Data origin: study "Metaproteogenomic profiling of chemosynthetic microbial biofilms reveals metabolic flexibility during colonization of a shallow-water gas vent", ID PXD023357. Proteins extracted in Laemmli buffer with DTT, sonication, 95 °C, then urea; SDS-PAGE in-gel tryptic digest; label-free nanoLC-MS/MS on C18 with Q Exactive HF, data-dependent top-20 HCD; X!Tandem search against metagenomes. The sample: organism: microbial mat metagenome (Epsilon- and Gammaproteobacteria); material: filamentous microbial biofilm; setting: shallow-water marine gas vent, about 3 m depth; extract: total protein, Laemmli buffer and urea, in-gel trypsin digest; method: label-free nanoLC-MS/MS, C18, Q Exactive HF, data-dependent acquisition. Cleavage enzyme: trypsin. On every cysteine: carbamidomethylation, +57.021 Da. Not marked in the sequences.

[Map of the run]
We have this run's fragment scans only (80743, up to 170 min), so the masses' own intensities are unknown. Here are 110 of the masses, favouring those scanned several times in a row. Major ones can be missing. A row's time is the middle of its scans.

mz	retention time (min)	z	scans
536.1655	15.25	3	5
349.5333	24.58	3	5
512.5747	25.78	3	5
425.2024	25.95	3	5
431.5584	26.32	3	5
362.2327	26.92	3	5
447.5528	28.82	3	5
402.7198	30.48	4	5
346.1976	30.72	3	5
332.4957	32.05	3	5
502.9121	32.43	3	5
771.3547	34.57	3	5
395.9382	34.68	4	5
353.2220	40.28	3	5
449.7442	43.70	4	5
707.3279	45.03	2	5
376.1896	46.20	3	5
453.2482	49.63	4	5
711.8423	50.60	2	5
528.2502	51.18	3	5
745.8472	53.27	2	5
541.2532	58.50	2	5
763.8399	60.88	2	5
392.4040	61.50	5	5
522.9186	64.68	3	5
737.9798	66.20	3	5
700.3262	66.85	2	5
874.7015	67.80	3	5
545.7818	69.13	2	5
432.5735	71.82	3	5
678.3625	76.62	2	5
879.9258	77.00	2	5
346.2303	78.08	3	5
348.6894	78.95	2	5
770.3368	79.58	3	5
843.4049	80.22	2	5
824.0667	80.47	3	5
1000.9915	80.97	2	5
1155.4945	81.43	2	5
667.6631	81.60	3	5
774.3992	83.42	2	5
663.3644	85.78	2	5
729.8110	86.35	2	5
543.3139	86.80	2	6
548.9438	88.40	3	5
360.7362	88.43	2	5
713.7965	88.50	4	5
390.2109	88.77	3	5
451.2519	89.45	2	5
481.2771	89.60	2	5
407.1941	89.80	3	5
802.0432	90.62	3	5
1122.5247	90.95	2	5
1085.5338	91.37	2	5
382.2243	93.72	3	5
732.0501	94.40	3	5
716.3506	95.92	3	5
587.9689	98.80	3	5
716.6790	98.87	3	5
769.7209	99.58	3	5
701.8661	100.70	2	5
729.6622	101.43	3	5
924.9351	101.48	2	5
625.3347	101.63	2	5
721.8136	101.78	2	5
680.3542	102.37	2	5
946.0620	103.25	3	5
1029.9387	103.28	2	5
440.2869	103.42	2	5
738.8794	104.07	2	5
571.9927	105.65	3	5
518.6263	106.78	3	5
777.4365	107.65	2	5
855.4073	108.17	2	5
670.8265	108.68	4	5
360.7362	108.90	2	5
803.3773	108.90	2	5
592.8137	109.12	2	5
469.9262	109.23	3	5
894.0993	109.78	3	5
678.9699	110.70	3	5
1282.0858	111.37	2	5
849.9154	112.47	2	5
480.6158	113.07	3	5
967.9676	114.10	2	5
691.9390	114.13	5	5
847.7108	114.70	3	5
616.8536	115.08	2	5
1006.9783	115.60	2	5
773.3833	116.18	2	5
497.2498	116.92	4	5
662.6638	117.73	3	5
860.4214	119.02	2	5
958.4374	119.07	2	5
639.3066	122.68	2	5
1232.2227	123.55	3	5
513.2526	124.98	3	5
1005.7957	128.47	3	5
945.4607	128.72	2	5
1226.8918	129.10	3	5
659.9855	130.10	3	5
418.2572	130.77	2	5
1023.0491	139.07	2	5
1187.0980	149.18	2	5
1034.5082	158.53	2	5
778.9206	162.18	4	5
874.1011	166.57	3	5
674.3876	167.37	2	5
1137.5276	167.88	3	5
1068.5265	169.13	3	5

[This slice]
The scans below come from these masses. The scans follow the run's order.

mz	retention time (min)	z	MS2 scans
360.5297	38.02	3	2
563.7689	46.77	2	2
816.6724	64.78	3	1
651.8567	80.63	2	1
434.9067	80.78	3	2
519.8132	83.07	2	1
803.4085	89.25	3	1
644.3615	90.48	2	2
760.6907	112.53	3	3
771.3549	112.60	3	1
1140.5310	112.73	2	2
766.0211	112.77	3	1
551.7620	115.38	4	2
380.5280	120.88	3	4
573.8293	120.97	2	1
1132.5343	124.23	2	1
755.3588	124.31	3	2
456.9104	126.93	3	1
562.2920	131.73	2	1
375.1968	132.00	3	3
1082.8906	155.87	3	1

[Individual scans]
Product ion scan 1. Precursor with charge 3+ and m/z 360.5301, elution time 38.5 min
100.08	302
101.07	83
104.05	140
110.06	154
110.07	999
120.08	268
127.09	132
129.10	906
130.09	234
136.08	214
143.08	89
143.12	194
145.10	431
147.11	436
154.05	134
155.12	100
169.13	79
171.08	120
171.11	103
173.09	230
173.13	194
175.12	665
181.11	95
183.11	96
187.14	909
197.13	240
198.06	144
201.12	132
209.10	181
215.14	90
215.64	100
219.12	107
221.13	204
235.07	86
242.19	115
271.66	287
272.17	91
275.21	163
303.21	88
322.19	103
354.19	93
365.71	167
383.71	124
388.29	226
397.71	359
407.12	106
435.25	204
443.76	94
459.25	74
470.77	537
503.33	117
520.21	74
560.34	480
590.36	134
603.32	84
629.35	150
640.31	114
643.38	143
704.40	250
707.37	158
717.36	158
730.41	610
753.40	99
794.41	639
Fragment ions:
147.11	y1 +K
275.21	y2 +K
388.29	y3 +L
560.34	y5 +GD
707.37	y6 +M[+15.9949]
354.19	y6++
794.41	y7 +S
397.71	y7++
173.09	b2 +AT
129.10	y1-H2O
130.09	y1-NH3
643.38	y6-CH4SO
322.19	y6-CH4SO++
730.41	y7-CH4SO
365.71	y7-CH4SO++
145.10	a2
407.12	internal SM[+15.9949]GD
104.05	immonium M
Proposed sequence: ATISM[+15.9949]GDLKK
Certainty: firm

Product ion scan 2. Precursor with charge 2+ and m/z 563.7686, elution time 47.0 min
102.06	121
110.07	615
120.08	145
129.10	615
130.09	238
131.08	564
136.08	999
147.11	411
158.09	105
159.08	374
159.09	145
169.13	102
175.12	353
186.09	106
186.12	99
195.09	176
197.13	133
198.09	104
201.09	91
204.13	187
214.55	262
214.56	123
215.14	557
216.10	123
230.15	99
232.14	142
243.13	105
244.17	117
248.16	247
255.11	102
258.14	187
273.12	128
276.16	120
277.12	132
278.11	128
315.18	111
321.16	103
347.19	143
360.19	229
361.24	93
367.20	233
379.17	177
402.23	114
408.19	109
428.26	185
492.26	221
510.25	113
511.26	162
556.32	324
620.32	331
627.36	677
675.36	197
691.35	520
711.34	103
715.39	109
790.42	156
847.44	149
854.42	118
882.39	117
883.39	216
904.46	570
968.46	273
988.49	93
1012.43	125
Fragment ions:
175.12	y1 +R
232.14	y2 +G
379.17	y3 +M[+15.9949]
492.26	y4 +I
620.32	y5 +Q
691.35	y6 +A
854.42	y7 +Y
968.46	y9 +GG
159.08	b2 +SA
216.10	b3 +G
273.12	b4 +G
158.09	y1-NH3
315.18	y3-CH4SO
428.26	y4-CH4SO
556.32	y5-CH4SO
627.36	y6-CH4SO
790.42	y7-CH4SO
847.44	y8-CH4SO
904.46	y9-CH4SO
198.09	b3-H2O
255.11	b4-H2O
131.08	a2
186.09	internal AGG
278.11	internal GGY
136.08	immonium Y
Proposed sequence: SAGGYAQIM[+15.9949]GR
Certainty: firm

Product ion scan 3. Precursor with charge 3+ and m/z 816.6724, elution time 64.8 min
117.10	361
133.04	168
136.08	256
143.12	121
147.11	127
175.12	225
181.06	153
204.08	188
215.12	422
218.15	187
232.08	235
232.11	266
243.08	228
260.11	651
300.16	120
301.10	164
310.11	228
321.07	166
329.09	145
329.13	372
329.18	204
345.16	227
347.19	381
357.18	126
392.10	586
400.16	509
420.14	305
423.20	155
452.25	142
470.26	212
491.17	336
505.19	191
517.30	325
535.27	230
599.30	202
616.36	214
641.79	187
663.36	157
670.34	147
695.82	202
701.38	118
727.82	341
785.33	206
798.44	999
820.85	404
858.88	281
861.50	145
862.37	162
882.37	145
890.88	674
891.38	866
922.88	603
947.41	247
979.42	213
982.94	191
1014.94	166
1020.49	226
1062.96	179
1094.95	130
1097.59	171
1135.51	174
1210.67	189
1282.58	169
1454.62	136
Fragment ions: nothing assigned
Proposed sequence: unidentified

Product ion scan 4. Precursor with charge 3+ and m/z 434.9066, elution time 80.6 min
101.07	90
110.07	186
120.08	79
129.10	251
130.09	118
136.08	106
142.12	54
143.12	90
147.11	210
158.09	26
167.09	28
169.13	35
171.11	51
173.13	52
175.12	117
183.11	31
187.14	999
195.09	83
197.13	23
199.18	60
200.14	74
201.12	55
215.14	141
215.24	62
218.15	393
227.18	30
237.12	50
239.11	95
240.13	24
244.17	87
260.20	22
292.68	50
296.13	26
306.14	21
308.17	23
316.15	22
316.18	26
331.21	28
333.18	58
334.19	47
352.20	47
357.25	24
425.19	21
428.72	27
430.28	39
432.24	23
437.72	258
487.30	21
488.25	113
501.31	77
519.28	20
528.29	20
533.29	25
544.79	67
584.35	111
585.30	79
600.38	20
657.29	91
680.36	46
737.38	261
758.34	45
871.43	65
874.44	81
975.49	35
Fragment ions:
147.11	y1 +K
218.15	y2 +A
333.18	y3 +D
167.09	y3++
432.24	y4 +V
533.29	y5 +T
680.36	y6 +F
737.38	y7 +G
874.44	y8 +H
437.72	y8++
975.49	y9 +T
488.25	y9++
544.79	y10++ +I
215.14	b2 +TL
129.10	y1-H2O
130.09	y1-NH3
200.14	y2-H2O
201.12	y2-NH3
316.15	y3-NH3
428.72	y8-H2O++
197.13	b2-H2O
187.14	a2
195.09	internal HG
199.18	internal LI-CO
227.18	internal LI
239.11	internal TH
296.13	internal THG
306.14	internal GFT
334.19	internal ITH-H2O
352.20	internal ITH
110.07	immonium H
120.08	immonium F
Proposed sequence: TLITHGFTVDAK
Certainty: firm

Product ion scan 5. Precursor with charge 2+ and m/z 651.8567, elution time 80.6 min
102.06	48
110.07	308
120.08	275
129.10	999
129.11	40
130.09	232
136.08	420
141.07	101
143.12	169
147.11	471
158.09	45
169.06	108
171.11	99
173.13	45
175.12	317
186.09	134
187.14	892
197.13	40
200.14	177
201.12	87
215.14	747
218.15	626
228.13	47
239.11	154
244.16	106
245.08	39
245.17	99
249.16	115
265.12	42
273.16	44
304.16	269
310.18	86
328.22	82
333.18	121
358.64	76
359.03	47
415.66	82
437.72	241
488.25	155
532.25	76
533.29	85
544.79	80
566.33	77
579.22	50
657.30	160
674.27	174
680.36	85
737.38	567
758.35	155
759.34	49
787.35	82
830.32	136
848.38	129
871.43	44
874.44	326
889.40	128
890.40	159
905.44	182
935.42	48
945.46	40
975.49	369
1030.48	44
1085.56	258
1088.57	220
The same neutral mass as scan 4, at another charge and at about the same time. Shared peaks include scan 4's y5, y6, y7, y8, y8++, y9, y9++ and y10++.
Fragment ions:
147.11	y1 +K
218.15	y2 +A
333.18	y3 +D
533.29	y5 +TV
680.36	y6 +F
737.38	y7 +G
874.44	y8 +H
437.72	y8++
975.49	y9 +T
488.25	y9++
1088.57	y10 +I
544.79	y10++
215.14	b2 +TL
328.22	b3 +I
566.33	b5 +TH
1085.56	b10
129.10	y1-H2O
130.09	y1-NH3
200.14	y2-H2O
201.12	y2-NH3
197.13	b2-H2O
187.14	a2
239.11	internal TH
110.07	immonium H
120.08	immonium F
Proposed sequence: TLITHGFTVDAK
Certainty: firm

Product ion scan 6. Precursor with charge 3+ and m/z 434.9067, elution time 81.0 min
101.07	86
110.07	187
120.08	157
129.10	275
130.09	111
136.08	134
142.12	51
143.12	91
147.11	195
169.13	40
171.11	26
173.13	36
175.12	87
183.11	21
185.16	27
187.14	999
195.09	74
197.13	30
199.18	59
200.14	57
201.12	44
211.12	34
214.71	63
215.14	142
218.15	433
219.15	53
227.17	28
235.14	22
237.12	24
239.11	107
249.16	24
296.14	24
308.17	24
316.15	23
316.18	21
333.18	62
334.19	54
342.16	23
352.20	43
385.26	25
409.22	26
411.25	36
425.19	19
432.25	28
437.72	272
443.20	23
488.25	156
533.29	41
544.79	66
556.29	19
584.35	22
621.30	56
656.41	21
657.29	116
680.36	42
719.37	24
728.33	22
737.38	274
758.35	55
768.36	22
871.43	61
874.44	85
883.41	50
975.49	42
Same precursor as scan 4 and at about the same time. Shared peaks include that scan's y5, y6, y7, y8, y8++, y9, y9++ and y10++.
Fragment ions:
147.11	y1 +K
218.15	y2 +A
333.18	y3 +D
432.25	y4 +V
533.29	y5 +T
680.36	y6 +F
737.38	y7 +G
874.44	y8 +H
437.72	y8++
975.49	y9 +T
488.25	y9++
544.79	y10++ +I
215.14	b2 +TL
129.10	y1-H2O
130.09	y1-NH3
200.14	y2-H2O
201.12	y2-NH3
316.15	y3-NH3
719.37	y7-H2O
197.13	b2-H2O
187.14	a2
195.09	internal HG
199.18	internal LI-CO
211.12	internal TH-CO
227.17	internal LI
239.11	internal TH
296.14	internal THG
334.19	internal ITH-H2O
342.16	internal HGF
352.20	internal ITH
409.22	internal ITHG
443.20	internal THGF
110.07	immonium H
120.08	immonium F
Proposed sequence: TLITHGFTVDAK
Certainty: firm

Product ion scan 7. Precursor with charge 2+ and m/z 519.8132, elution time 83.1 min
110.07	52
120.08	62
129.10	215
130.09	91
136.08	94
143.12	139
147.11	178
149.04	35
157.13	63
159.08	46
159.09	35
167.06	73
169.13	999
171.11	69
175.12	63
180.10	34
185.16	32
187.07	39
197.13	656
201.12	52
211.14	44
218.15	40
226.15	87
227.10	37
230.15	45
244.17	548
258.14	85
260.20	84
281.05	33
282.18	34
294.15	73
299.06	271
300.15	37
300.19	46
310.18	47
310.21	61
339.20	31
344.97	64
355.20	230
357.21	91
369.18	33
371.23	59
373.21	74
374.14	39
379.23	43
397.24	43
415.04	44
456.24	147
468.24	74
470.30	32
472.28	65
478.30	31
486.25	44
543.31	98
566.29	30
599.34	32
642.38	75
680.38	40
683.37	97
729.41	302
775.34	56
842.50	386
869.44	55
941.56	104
Fragment ions:
147.11	y1 +K
244.17	y2 +P
373.21	y3 +E
472.28	y4 +V
543.31	y5 +A
642.38	y6 +V
729.41	y7 +S
842.50	y8 +I
941.56	y9 +V
197.13	b2 +PV
310.21	b3 +I
397.24	b4 +S
129.10	y1-H2O
130.09	y1-NH3
226.15	y2-H2O
355.20	y3-H2O
379.23	b4-H2O
478.30	b5-H2O
169.13	a2
143.12	internal VA-CO
171.11	internal VA
201.12	internal IS
227.10	internal EP
258.14	internal SVA
282.18	internal VIS-H2O
300.15	internal AVE
300.19	internal VIS
357.21	internal SVAV
371.23	internal ISVA
Proposed sequence: PVISVAVEPK
Certainty: firm

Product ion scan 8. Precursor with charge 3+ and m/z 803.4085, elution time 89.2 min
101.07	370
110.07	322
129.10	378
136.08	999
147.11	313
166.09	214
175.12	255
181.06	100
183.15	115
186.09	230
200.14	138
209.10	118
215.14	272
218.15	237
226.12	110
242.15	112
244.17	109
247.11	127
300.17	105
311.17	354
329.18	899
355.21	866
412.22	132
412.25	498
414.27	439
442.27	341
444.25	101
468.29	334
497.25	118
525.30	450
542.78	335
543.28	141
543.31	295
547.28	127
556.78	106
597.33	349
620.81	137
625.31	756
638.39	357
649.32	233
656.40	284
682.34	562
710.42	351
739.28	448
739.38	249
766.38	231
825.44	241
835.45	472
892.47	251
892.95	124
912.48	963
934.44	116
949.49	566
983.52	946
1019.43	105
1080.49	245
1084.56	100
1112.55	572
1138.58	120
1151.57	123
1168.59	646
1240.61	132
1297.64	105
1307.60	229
Fragment ions: nothing assigned
Proposed sequence: unassigned

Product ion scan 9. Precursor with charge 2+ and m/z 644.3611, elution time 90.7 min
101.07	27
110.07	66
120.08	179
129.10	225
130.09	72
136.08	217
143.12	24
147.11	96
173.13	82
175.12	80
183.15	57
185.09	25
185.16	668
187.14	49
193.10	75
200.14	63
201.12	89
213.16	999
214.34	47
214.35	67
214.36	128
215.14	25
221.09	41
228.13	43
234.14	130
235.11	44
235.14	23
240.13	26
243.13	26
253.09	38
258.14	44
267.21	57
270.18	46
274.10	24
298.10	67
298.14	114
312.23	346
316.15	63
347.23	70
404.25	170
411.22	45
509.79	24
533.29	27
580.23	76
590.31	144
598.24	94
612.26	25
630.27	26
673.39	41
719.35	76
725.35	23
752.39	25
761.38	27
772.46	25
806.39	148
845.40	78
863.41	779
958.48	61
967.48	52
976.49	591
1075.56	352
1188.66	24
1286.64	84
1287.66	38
Fragment ions:
147.11	y1 +K
234.14	y2 +S
347.23	y3 +L
404.25	y4 +G
533.29	y5 +E
590.31	y6 +G
719.35	y7 +E
806.39	y8 +S
863.41	y9 +G
976.49	y10 +L
1075.56	y11 +V
213.16	b2 +VL
312.23	b3 +V
129.10	y1-H2O
130.09	y1-NH3
845.40	y9-H2O
958.48	y10-H2O
185.16	a2
173.13	internal LS-CO
201.12	internal LS
240.13	internal LGS-H2O
258.14	internal LGS
270.18	internal VLG
274.10	internal GSE
Proposed sequence: VLVLGSEGEGLSK
Certainty: tentative
Close rivals: VLVLGSEGEGISK (tentative)
Leucine and isoleucine cannot be told apart here.

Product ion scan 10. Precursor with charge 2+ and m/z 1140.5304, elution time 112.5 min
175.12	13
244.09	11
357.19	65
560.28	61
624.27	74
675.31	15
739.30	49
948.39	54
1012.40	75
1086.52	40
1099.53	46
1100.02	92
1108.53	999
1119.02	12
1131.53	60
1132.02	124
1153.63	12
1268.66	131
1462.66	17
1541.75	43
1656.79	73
Fragment ions:
175.12	y1 +R
624.27	y6
739.30	y7 +D
1012.40	y10 +TGD
357.19	b3 +RAE
1153.63	b10
1268.66	b11 +D
1541.75	b14 +TGD
1656.79	b15 +D
560.28	y6-CH4SO
675.31	y7-CH4SO
948.39	y10-CH4SO
1108.53	precursor-CH4SO++
1131.53	precursor-H2O++
1132.02	precursor-NH3++
Proposed sequence: RAEPWTVTLVDTGDDSM[+15.9949]TGGR
Certainty: good

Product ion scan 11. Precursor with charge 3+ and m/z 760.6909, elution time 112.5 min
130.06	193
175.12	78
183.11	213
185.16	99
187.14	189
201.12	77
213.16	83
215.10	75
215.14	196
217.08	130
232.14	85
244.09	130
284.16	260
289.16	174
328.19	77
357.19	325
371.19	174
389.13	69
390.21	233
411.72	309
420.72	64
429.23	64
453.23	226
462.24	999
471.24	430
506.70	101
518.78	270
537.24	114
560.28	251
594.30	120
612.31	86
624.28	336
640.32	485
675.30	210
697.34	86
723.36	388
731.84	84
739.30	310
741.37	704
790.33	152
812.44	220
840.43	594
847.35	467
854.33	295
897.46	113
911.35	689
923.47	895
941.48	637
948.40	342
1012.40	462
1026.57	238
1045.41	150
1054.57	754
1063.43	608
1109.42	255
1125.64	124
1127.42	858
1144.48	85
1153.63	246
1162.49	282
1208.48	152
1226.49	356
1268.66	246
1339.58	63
The same neutral mass as scan 10, at another charge and at about the same time. Shared peaks include scan 10's b3, b10, b11, y1, y6, y7 and y10.
Fragment ions:
175.12	y1 +R
232.14	y2 +G
289.16	y3 +G
390.21	y4 +T
537.24	y5 +M[+15.9949]
624.28	y6 +S
739.30	y7 +D
854.33	y8 +D
911.35	y9 +G
1012.40	y10 +T
506.70	y10++
1127.42	y11 +D
1226.49	y12 +V
1339.58	y13 +L
357.19	b3 +RAE
640.32	b5 +PW
741.37	b6 +T
371.19	b6++
840.43	b7 +V
420.72	b7++
941.48	b8 +T
471.24	b8++
1054.57	b9 +L
1153.63	b10 +V
1268.66	b11 +D
560.28	y6-CH4SO
675.30	y7-CH4SO
790.33	y8-CH4SO
847.35	y9-CH4SO
948.40	y10-CH4SO
1063.43	y11-CH4SO
1109.42	y11-H2O
1162.49	y12-CH4SO
1208.48	y12-H2O
723.36	b6-H2O
411.72	b7-H2O++
923.47	b8-H2O
462.24	b8-H2O++
518.78	b9-H2O++
812.44	a7
1026.57	a9
1125.64	a10
183.11	internal TV-H2O
185.16	internal LV-CO
187.14	internal TL-CO
201.12	internal TV
213.16	internal LV
215.10	internal VD
215.14	internal TL
217.08	internal DT
328.19	internal LVD
389.13	internal DTGD
429.23	internal TLVD
Proposed sequence: RAEPWTVTLVDTGDDSM[+15.9949]TGGR
Certainty: firm

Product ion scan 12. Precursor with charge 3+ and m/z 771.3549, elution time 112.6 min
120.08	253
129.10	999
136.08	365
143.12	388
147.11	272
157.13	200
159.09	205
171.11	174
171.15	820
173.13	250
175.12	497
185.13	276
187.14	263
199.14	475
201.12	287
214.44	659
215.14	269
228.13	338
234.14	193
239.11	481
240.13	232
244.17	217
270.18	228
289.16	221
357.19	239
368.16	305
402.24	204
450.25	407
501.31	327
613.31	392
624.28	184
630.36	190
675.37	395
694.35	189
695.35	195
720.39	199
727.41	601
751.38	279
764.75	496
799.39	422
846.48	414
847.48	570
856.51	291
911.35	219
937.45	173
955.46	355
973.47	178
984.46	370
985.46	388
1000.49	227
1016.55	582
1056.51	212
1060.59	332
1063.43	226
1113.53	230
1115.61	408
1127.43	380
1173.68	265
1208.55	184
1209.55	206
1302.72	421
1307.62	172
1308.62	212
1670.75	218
Fragment ions:
175.12	y1 +R
289.16	y3 +GG
624.28	y6 +SM[+15.9949]T
911.35	y9 +GDD
1127.43	y11 +DT
357.19	b3 +RAE
973.47	b8
1063.43	y11-CH4SO
955.46	b8-H2O
1670.75	b15-H2O
159.09	immonium W
Proposed sequence: RAEPW[+31.9898]TVTLVDTGDDSM[+15.9949]TGGR
Certainty: speculative

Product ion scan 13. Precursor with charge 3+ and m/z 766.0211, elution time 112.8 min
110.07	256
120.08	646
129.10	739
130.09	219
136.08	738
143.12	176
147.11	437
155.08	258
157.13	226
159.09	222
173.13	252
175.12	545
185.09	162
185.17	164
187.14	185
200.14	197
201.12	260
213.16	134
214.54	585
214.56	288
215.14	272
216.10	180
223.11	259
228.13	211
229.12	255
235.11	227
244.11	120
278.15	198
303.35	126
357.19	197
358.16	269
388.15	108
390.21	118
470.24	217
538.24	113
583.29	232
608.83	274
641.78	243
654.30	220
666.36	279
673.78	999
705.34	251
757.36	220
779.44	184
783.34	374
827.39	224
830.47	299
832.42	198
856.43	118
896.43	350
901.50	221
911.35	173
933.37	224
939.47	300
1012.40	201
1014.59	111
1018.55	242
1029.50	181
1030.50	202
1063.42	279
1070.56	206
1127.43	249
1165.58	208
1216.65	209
Fragment ions:
175.12	y1 +R
390.21	y4 +TGG
911.35	y9
1012.40	y10 +T
1127.43	y11 +D
357.19	b3 +RAE
470.24	b4 +P[+15.9949]
757.36	b6 +WT
856.43	b7 +V
1070.56	b9 +TL
1063.42	y11-CH4SO
939.47	b8-H2O
159.09	immonium W
Proposed sequence: RAEP[+15.9949]WTVTLVDTGDDSM[+15.9949]TGGR
Certainty: tentative
Close rivals: RAEPW[+15.9949]TVTLVDTGDDSM[+15.9949]TGGR (speculative)
Localization is not certain.

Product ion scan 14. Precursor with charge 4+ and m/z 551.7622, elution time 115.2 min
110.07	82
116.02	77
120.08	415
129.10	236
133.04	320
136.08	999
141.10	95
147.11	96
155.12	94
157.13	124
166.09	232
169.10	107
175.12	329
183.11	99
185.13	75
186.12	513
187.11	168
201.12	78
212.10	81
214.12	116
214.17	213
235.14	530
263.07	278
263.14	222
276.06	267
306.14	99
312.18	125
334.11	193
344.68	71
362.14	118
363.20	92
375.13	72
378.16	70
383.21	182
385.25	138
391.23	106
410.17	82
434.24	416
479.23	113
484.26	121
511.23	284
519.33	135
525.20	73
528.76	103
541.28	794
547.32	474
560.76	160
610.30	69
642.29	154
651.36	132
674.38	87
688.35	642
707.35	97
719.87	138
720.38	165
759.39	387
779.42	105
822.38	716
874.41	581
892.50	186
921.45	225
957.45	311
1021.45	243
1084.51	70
Fragment ions:
175.12	y1 +R
312.18	y2 +H
383.21	y3 +A
484.26	y4 +T
541.28	y5 +G
688.35	y6 +F
344.68	y6++
759.39	y7 +A
874.41	y8 +D
306.14	internal YAA
110.07	immonium H
120.08	immonium F
133.04	immonium C(cam)
136.08	immonium Y
Proposed sequence: QYAALCDIYVMDAFGTAHR via the M+2 peak
Certainty: good

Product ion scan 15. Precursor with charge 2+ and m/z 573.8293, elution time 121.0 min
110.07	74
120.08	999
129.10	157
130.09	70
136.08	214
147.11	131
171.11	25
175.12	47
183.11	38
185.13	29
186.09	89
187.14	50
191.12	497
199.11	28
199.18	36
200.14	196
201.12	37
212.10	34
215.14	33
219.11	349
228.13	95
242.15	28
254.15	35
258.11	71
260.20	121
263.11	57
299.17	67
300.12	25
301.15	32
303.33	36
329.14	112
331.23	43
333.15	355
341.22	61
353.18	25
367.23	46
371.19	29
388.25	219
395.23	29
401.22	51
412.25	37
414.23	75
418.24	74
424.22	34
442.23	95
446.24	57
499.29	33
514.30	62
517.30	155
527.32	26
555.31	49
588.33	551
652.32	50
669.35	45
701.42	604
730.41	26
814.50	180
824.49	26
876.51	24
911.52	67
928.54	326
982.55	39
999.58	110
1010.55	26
Fragment ions:
147.11	y1 +K
260.20	y2 +L
331.23	y3 +A
388.25	y4 +G
517.30	y5 +E
588.33	y6 +A
701.42	y7 +L
814.50	y8 +L
928.54	y9 +N
999.58	y10 +A
219.11	b2 +FA
333.15	b3 +N
446.24	b4 +L
129.10	y1-H2O
130.09	y1-NH3
499.29	y5-H2O
911.52	y9-NH3
191.12	a2
418.24	a4
185.13	internal LA
186.09	internal AN
200.14	internal NL-CO
228.13	internal NL
242.15	internal GAL
258.11	internal AEG
299.17	internal ANL
329.14	internal AEGA
341.22	internal NLL
371.19	internal LAEG
412.25	internal ANLL
120.08	immonium F
Proposed sequence: FANLLAEGALK
Certainty: firm

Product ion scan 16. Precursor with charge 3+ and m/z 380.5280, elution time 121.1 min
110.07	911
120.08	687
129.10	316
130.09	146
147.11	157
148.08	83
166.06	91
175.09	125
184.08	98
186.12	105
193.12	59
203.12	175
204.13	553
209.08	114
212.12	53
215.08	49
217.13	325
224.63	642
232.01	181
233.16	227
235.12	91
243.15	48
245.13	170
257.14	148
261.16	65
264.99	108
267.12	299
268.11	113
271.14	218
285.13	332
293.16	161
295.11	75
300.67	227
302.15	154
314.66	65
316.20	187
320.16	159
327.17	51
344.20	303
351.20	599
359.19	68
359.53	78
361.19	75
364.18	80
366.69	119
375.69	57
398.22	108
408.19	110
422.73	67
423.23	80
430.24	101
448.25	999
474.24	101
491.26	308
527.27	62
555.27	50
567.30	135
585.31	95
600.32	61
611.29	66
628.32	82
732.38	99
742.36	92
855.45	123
Fragment ions:
147.11	y1 +K
204.13	y2 +G
351.20	y3 +F
448.25	y4 +P
224.63	y4++
585.31	y5 +H
293.16	y5++
732.38	y6 +F
366.69	y6++
423.23	y7++ +L
295.11	b2 +M[+15.9949]F
408.19	b3 +L
129.10	y1-H2O
130.09	y1-NH3
186.12	y2-H2O
430.24	y4-H2O
344.20	b3-CH4SO
491.26	b4-CH4SO
628.32	b5-CH4SO
267.12	a2
359.19	precursor-CH4SO+++
217.13	internal PF-CO
233.16	internal FL-CO
235.12	internal HP
245.13	internal PF
257.14	internal FH-CO
261.16	internal FL
285.13	internal FH
302.15	internal PFG
398.22	internal LFH
110.07	immonium H
120.08	immonium F
359.53	precursor-CH4SO+++ 13C
Proposed sequence: M[+15.9949]FLFHPFGK
Certainty: firm

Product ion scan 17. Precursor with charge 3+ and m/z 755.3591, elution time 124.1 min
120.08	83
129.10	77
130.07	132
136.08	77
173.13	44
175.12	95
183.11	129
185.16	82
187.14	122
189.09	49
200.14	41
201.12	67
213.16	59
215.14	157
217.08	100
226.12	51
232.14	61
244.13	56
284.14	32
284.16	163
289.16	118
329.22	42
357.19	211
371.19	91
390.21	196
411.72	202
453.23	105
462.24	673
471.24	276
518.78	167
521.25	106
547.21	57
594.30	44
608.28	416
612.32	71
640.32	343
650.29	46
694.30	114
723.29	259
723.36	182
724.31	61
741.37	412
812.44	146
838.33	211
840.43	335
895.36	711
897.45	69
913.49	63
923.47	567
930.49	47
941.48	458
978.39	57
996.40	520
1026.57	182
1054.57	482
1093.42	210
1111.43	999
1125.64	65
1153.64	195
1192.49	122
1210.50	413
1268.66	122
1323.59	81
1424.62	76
Compared with scan 10, this peptide measures about 15.99 Da lighter. Shared peaks include scan 10's b3, b10, b11 and y1. Shifted by that mass: that scan's y6 to 608.28, y10 to 996.40.
Fragment ions:
175.12	y1 +R
232.14	y2 +G
289.16	y3 +G
390.21	y4 +T
521.25	y5 +M
608.28	y6 +S
838.33	y8 +DD
895.36	y9 +G
996.40	y10 +T
1111.43	y11 +D
1210.50	y12 +V
1323.59	y13 +L
1424.62	y14 +T
357.19	b3 +RAE
640.32	b5 +PW
741.37	b6 +T
371.19	b6++
840.43	b7 +V
941.48	b8 +T
471.24	b8++
1054.57	b9 +L
1153.64	b10 +V
1268.66	b11 +D
978.39	y10-H2O
1093.42	y11-H2O
547.21	y11-H2O++
1192.49	y12-H2O
723.36	b6-H2O
411.72	b7-H2O++
923.47	b8-H2O
462.24	b8-H2O++
518.78	b9-H2O++
812.44	a7
913.49	a8
1026.57	a9
1125.64	a10
173.13	internal TV-CO
183.11	internal TV-H2O
185.16	internal LV-CO
187.14	internal TL-CO
189.09	internal DT-CO
201.12	internal TV
213.16	internal LV
215.14	internal TL
217.08	internal DT
284.14	internal PW
Proposed sequence: RAEPWTVTLVDTGDDSMTGGR
Certainty: firm

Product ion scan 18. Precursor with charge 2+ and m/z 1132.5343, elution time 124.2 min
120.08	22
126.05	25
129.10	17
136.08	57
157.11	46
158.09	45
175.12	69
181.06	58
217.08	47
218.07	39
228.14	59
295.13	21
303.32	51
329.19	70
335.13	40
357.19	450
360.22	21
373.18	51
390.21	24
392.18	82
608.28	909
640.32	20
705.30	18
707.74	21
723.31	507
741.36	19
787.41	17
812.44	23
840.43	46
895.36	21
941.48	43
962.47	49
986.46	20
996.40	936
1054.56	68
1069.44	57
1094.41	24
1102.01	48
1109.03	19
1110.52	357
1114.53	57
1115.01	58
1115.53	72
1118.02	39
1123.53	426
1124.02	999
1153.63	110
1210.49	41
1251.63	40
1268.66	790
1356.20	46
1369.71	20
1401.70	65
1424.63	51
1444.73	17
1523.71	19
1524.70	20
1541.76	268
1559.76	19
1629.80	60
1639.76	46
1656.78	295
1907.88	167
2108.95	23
The same neutral mass as scan 17, in a different charge state and at about the same time. Recurring here: scan 17's b11, y1, y4, y6, y9, y10, y12 and y14.
Fragment ions:
175.12	y1 +R
390.21	y4 +TGG
608.28	y6 +SM
723.31	y7 +D
895.36	y9 +GD
996.40	y10 +T
1210.49	y12 +VD
1424.63	y14 +TL
1907.88	y18
228.14	b2 +RA
357.19	b3 +E
640.32	b5 +PW
741.36	b6 +T
840.43	b7 +V
941.48	b8 +T
1054.56	b9 +L
1153.63	b10 +V
1268.66	b11 +D
1369.71	b12 +T
1541.76	b14 +GD
1656.78	b15 +D
157.11	y1-H2O
158.09	y1-NH3
373.18	y4-NH3
705.30	y7-H2O
1094.41	y11-NH3
1251.63	b11-NH3
1639.76	b15-NH3
329.19	a3
812.44	a7
1123.53	precursor-H2O++
1124.02	precursor-NH3++
217.08	internal DT
Proposed sequence: RAEPWTVTLVDTGDDSMTGGR
Certainty: firm

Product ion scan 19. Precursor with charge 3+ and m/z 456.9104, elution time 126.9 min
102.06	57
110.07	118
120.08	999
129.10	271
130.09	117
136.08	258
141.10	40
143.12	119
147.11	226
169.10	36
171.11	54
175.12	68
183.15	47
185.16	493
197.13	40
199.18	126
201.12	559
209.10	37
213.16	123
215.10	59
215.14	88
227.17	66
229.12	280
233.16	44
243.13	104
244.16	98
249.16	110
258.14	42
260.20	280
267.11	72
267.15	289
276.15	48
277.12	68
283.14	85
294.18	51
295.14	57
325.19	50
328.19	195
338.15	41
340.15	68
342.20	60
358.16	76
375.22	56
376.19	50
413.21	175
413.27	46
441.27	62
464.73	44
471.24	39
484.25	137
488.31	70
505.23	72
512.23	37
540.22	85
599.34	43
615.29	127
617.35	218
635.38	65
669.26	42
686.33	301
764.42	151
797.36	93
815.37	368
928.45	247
Fragment ions:
147.11	y1 +K
276.15	y2 +E
413.21	y3 +H
484.25	y4 +A
615.29	y5 +M
686.33	y6 +A
815.37	y7 +E
928.45	y8 +I
464.73	y8++
213.16	b2 +IV
328.19	b3 +D
441.27	b4 +I
129.10	y1-H2O
130.09	y1-NH3
258.14	y2-H2O
797.36	y7-H2O
185.16	a2
413.27	a4
338.15	internal AHE
342.20	internal DII
471.24	internal DIIE
102.06	immonium E
110.07	immonium H
Proposed sequence: IVDIIEAMAHEK
Certainty: firm

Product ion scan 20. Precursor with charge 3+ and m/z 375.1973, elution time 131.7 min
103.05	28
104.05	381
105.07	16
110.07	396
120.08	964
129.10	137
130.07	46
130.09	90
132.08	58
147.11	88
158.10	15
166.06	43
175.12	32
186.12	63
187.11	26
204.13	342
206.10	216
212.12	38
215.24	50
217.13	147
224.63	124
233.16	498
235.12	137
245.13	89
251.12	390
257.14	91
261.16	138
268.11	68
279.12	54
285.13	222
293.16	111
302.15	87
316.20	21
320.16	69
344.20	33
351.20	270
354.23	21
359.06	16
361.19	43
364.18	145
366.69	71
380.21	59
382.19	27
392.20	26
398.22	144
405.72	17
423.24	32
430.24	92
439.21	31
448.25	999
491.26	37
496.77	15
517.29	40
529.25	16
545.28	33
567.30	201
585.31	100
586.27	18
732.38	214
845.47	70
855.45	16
Relative to scan 16, the neutral mass is about 15.99 Da lighter. Recurring here: that scan's y3, y4, y4++, y5, y5++, y6, y6++ and y7++. Shifted by that mass: that scan's b2 to 279.12, b3 to 392.20.
Fragment ions:
147.11	y1 +K
204.13	y2 +G
351.20	y3 +F
448.25	y4 +P
224.63	y4++
585.31	y5 +H
293.16	y5++
732.38	y6 +F
366.69	y6++
845.47	y7 +L
423.24	y7++
496.77	y8++ +F
279.12	b2 +MF
392.20	b3 +L
129.10	y1-H2O
130.09	y1-NH3
186.12	y2-H2O
187.11	y2-NH3
430.24	y4-H2O
251.12	a2
217.13	internal PF-CO
233.16	internal FL-CO
235.12	internal HP
245.13	internal PF
257.14	internal FH-CO
261.16	internal FL
285.13	internal FH
302.15	internal PFG
382.19	internal FHP
398.22	internal LFH
439.21	internal HPFG
529.25	internal FHPF
545.28	internal FLFH
104.05	immonium M
110.07	immonium H
120.08	immonium F
Proposed sequence: MFLFHPFGK
Certainty: firm

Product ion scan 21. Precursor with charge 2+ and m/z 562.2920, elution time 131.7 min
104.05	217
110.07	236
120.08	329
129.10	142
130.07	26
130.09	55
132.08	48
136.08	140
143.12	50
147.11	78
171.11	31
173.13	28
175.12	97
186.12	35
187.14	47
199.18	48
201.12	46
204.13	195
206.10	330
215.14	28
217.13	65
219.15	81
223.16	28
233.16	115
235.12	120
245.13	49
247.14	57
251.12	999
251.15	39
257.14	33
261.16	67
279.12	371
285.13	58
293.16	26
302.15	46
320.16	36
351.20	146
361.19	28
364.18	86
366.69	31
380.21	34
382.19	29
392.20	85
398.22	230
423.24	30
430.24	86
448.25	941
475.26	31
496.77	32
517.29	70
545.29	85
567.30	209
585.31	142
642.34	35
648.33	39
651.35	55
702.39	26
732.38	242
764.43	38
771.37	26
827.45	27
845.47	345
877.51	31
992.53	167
Same neutral mass as scan 20, at another charge and at about the same time. Shared peaks include that scan's y4, y5, y5++, y6, y6++, y7, y7++ and y8++.
Fragment ions:
147.11	y1 +K
204.13	y2 +G
351.20	y3 +F
448.25	y4 +P
585.31	y5 +H
293.16	y5++
732.38	y6 +F
366.69	y6++
845.47	y7 +L
423.24	y7++
992.53	y8 +F
496.77	y8++
279.12	b2 +MF
392.20	b3 +L
129.10	y1-H2O
130.09	y1-NH3
186.12	y2-H2O
430.24	y4-H2O
251.12	a2
217.13	internal PF-CO
233.16	internal FL-CO
235.12	internal HP
245.13	internal PF
257.14	internal FH-CO
261.16	internal FL
285.13	internal FH
302.15	internal PFG
382.19	internal FHP
398.22	internal LFH
545.29	internal FLFH
104.05	immonium M
110.07	immonium H
120.08	immonium F
Proposed sequence: MFLFHPFGK
Certainty: firm

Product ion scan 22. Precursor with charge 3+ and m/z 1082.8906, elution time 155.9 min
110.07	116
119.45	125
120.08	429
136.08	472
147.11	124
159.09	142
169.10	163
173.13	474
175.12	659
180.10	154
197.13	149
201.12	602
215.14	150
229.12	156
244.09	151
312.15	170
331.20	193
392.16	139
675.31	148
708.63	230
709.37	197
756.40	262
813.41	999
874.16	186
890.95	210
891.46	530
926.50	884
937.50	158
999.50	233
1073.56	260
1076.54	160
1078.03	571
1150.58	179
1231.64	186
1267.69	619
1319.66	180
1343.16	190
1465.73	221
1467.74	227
Fragment ions:
175.12	y1 +R
756.40	y7
813.41	y8 +G
926.50	y9 +I
1073.56	y10 +F
1231.64	y12 +GT
1465.73	y14 +FS
201.12	b2 +SL
1150.58	b9
709.37	b12++ +PGL
890.95	b15++ +SYL
999.50	b17-NH3++
1078.03	b19-H2O++
173.13	a2
1076.54	precursor-H2O+++
169.10	internal AP
197.13	internal IT-H2O
215.14	internal IT
110.07	immonium H
120.08	immonium F
136.08	immonium Y
159.09	immonium W
891.46	b15++ 13C
Proposed sequence: SLITFWQHHPGLSYLFSGTFIGPTSQAPR via the M+1 peak
Certainty: good

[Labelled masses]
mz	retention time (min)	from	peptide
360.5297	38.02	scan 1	ATISM[+15.9949]GDLKK
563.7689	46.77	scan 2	SAGGYAQIM[+15.9949]GR
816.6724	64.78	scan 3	unknown
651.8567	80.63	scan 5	TLITHGFTVDAK
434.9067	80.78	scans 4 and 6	TLITHGFTVDAK
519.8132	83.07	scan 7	PVISVAVEPK
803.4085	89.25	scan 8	unknown
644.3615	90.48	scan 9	VLVLGSEGEGLSK (I or L uncertain)
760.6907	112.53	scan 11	RAEPWTVTLVDTGDDSM[+15.9949]TGGR
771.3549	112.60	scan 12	RAEPW[+31.9898]TVTLVDTGDDSM[+15.9949]TGGR (only a guess)
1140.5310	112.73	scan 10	RAEPWTVTLVDTGDDSM[+15.9949]TGGR
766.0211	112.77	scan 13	RAEP[+15.9949]WTVTLVDTGDDSM[+15.9949]TGGR (only a guess)
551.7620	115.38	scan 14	QYAALCDIYVMDAFGTAHR via the M+2 peak
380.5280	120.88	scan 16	M[+15.9949]FLFHPFGK
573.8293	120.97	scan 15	FANLLAEGALK
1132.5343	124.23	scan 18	RAEPWTVTLVDTGDDSMTGGR
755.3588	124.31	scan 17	RAEPWTVTLVDTGDDSMTGGR
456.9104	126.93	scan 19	IVDIIEAMAHEK
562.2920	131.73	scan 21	MFLFHPFGK
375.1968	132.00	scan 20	MFLFHPFGK
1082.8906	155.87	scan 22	SLITFWQHHPGLSYLFSGTFIGPTSQAPR via the M+1 peak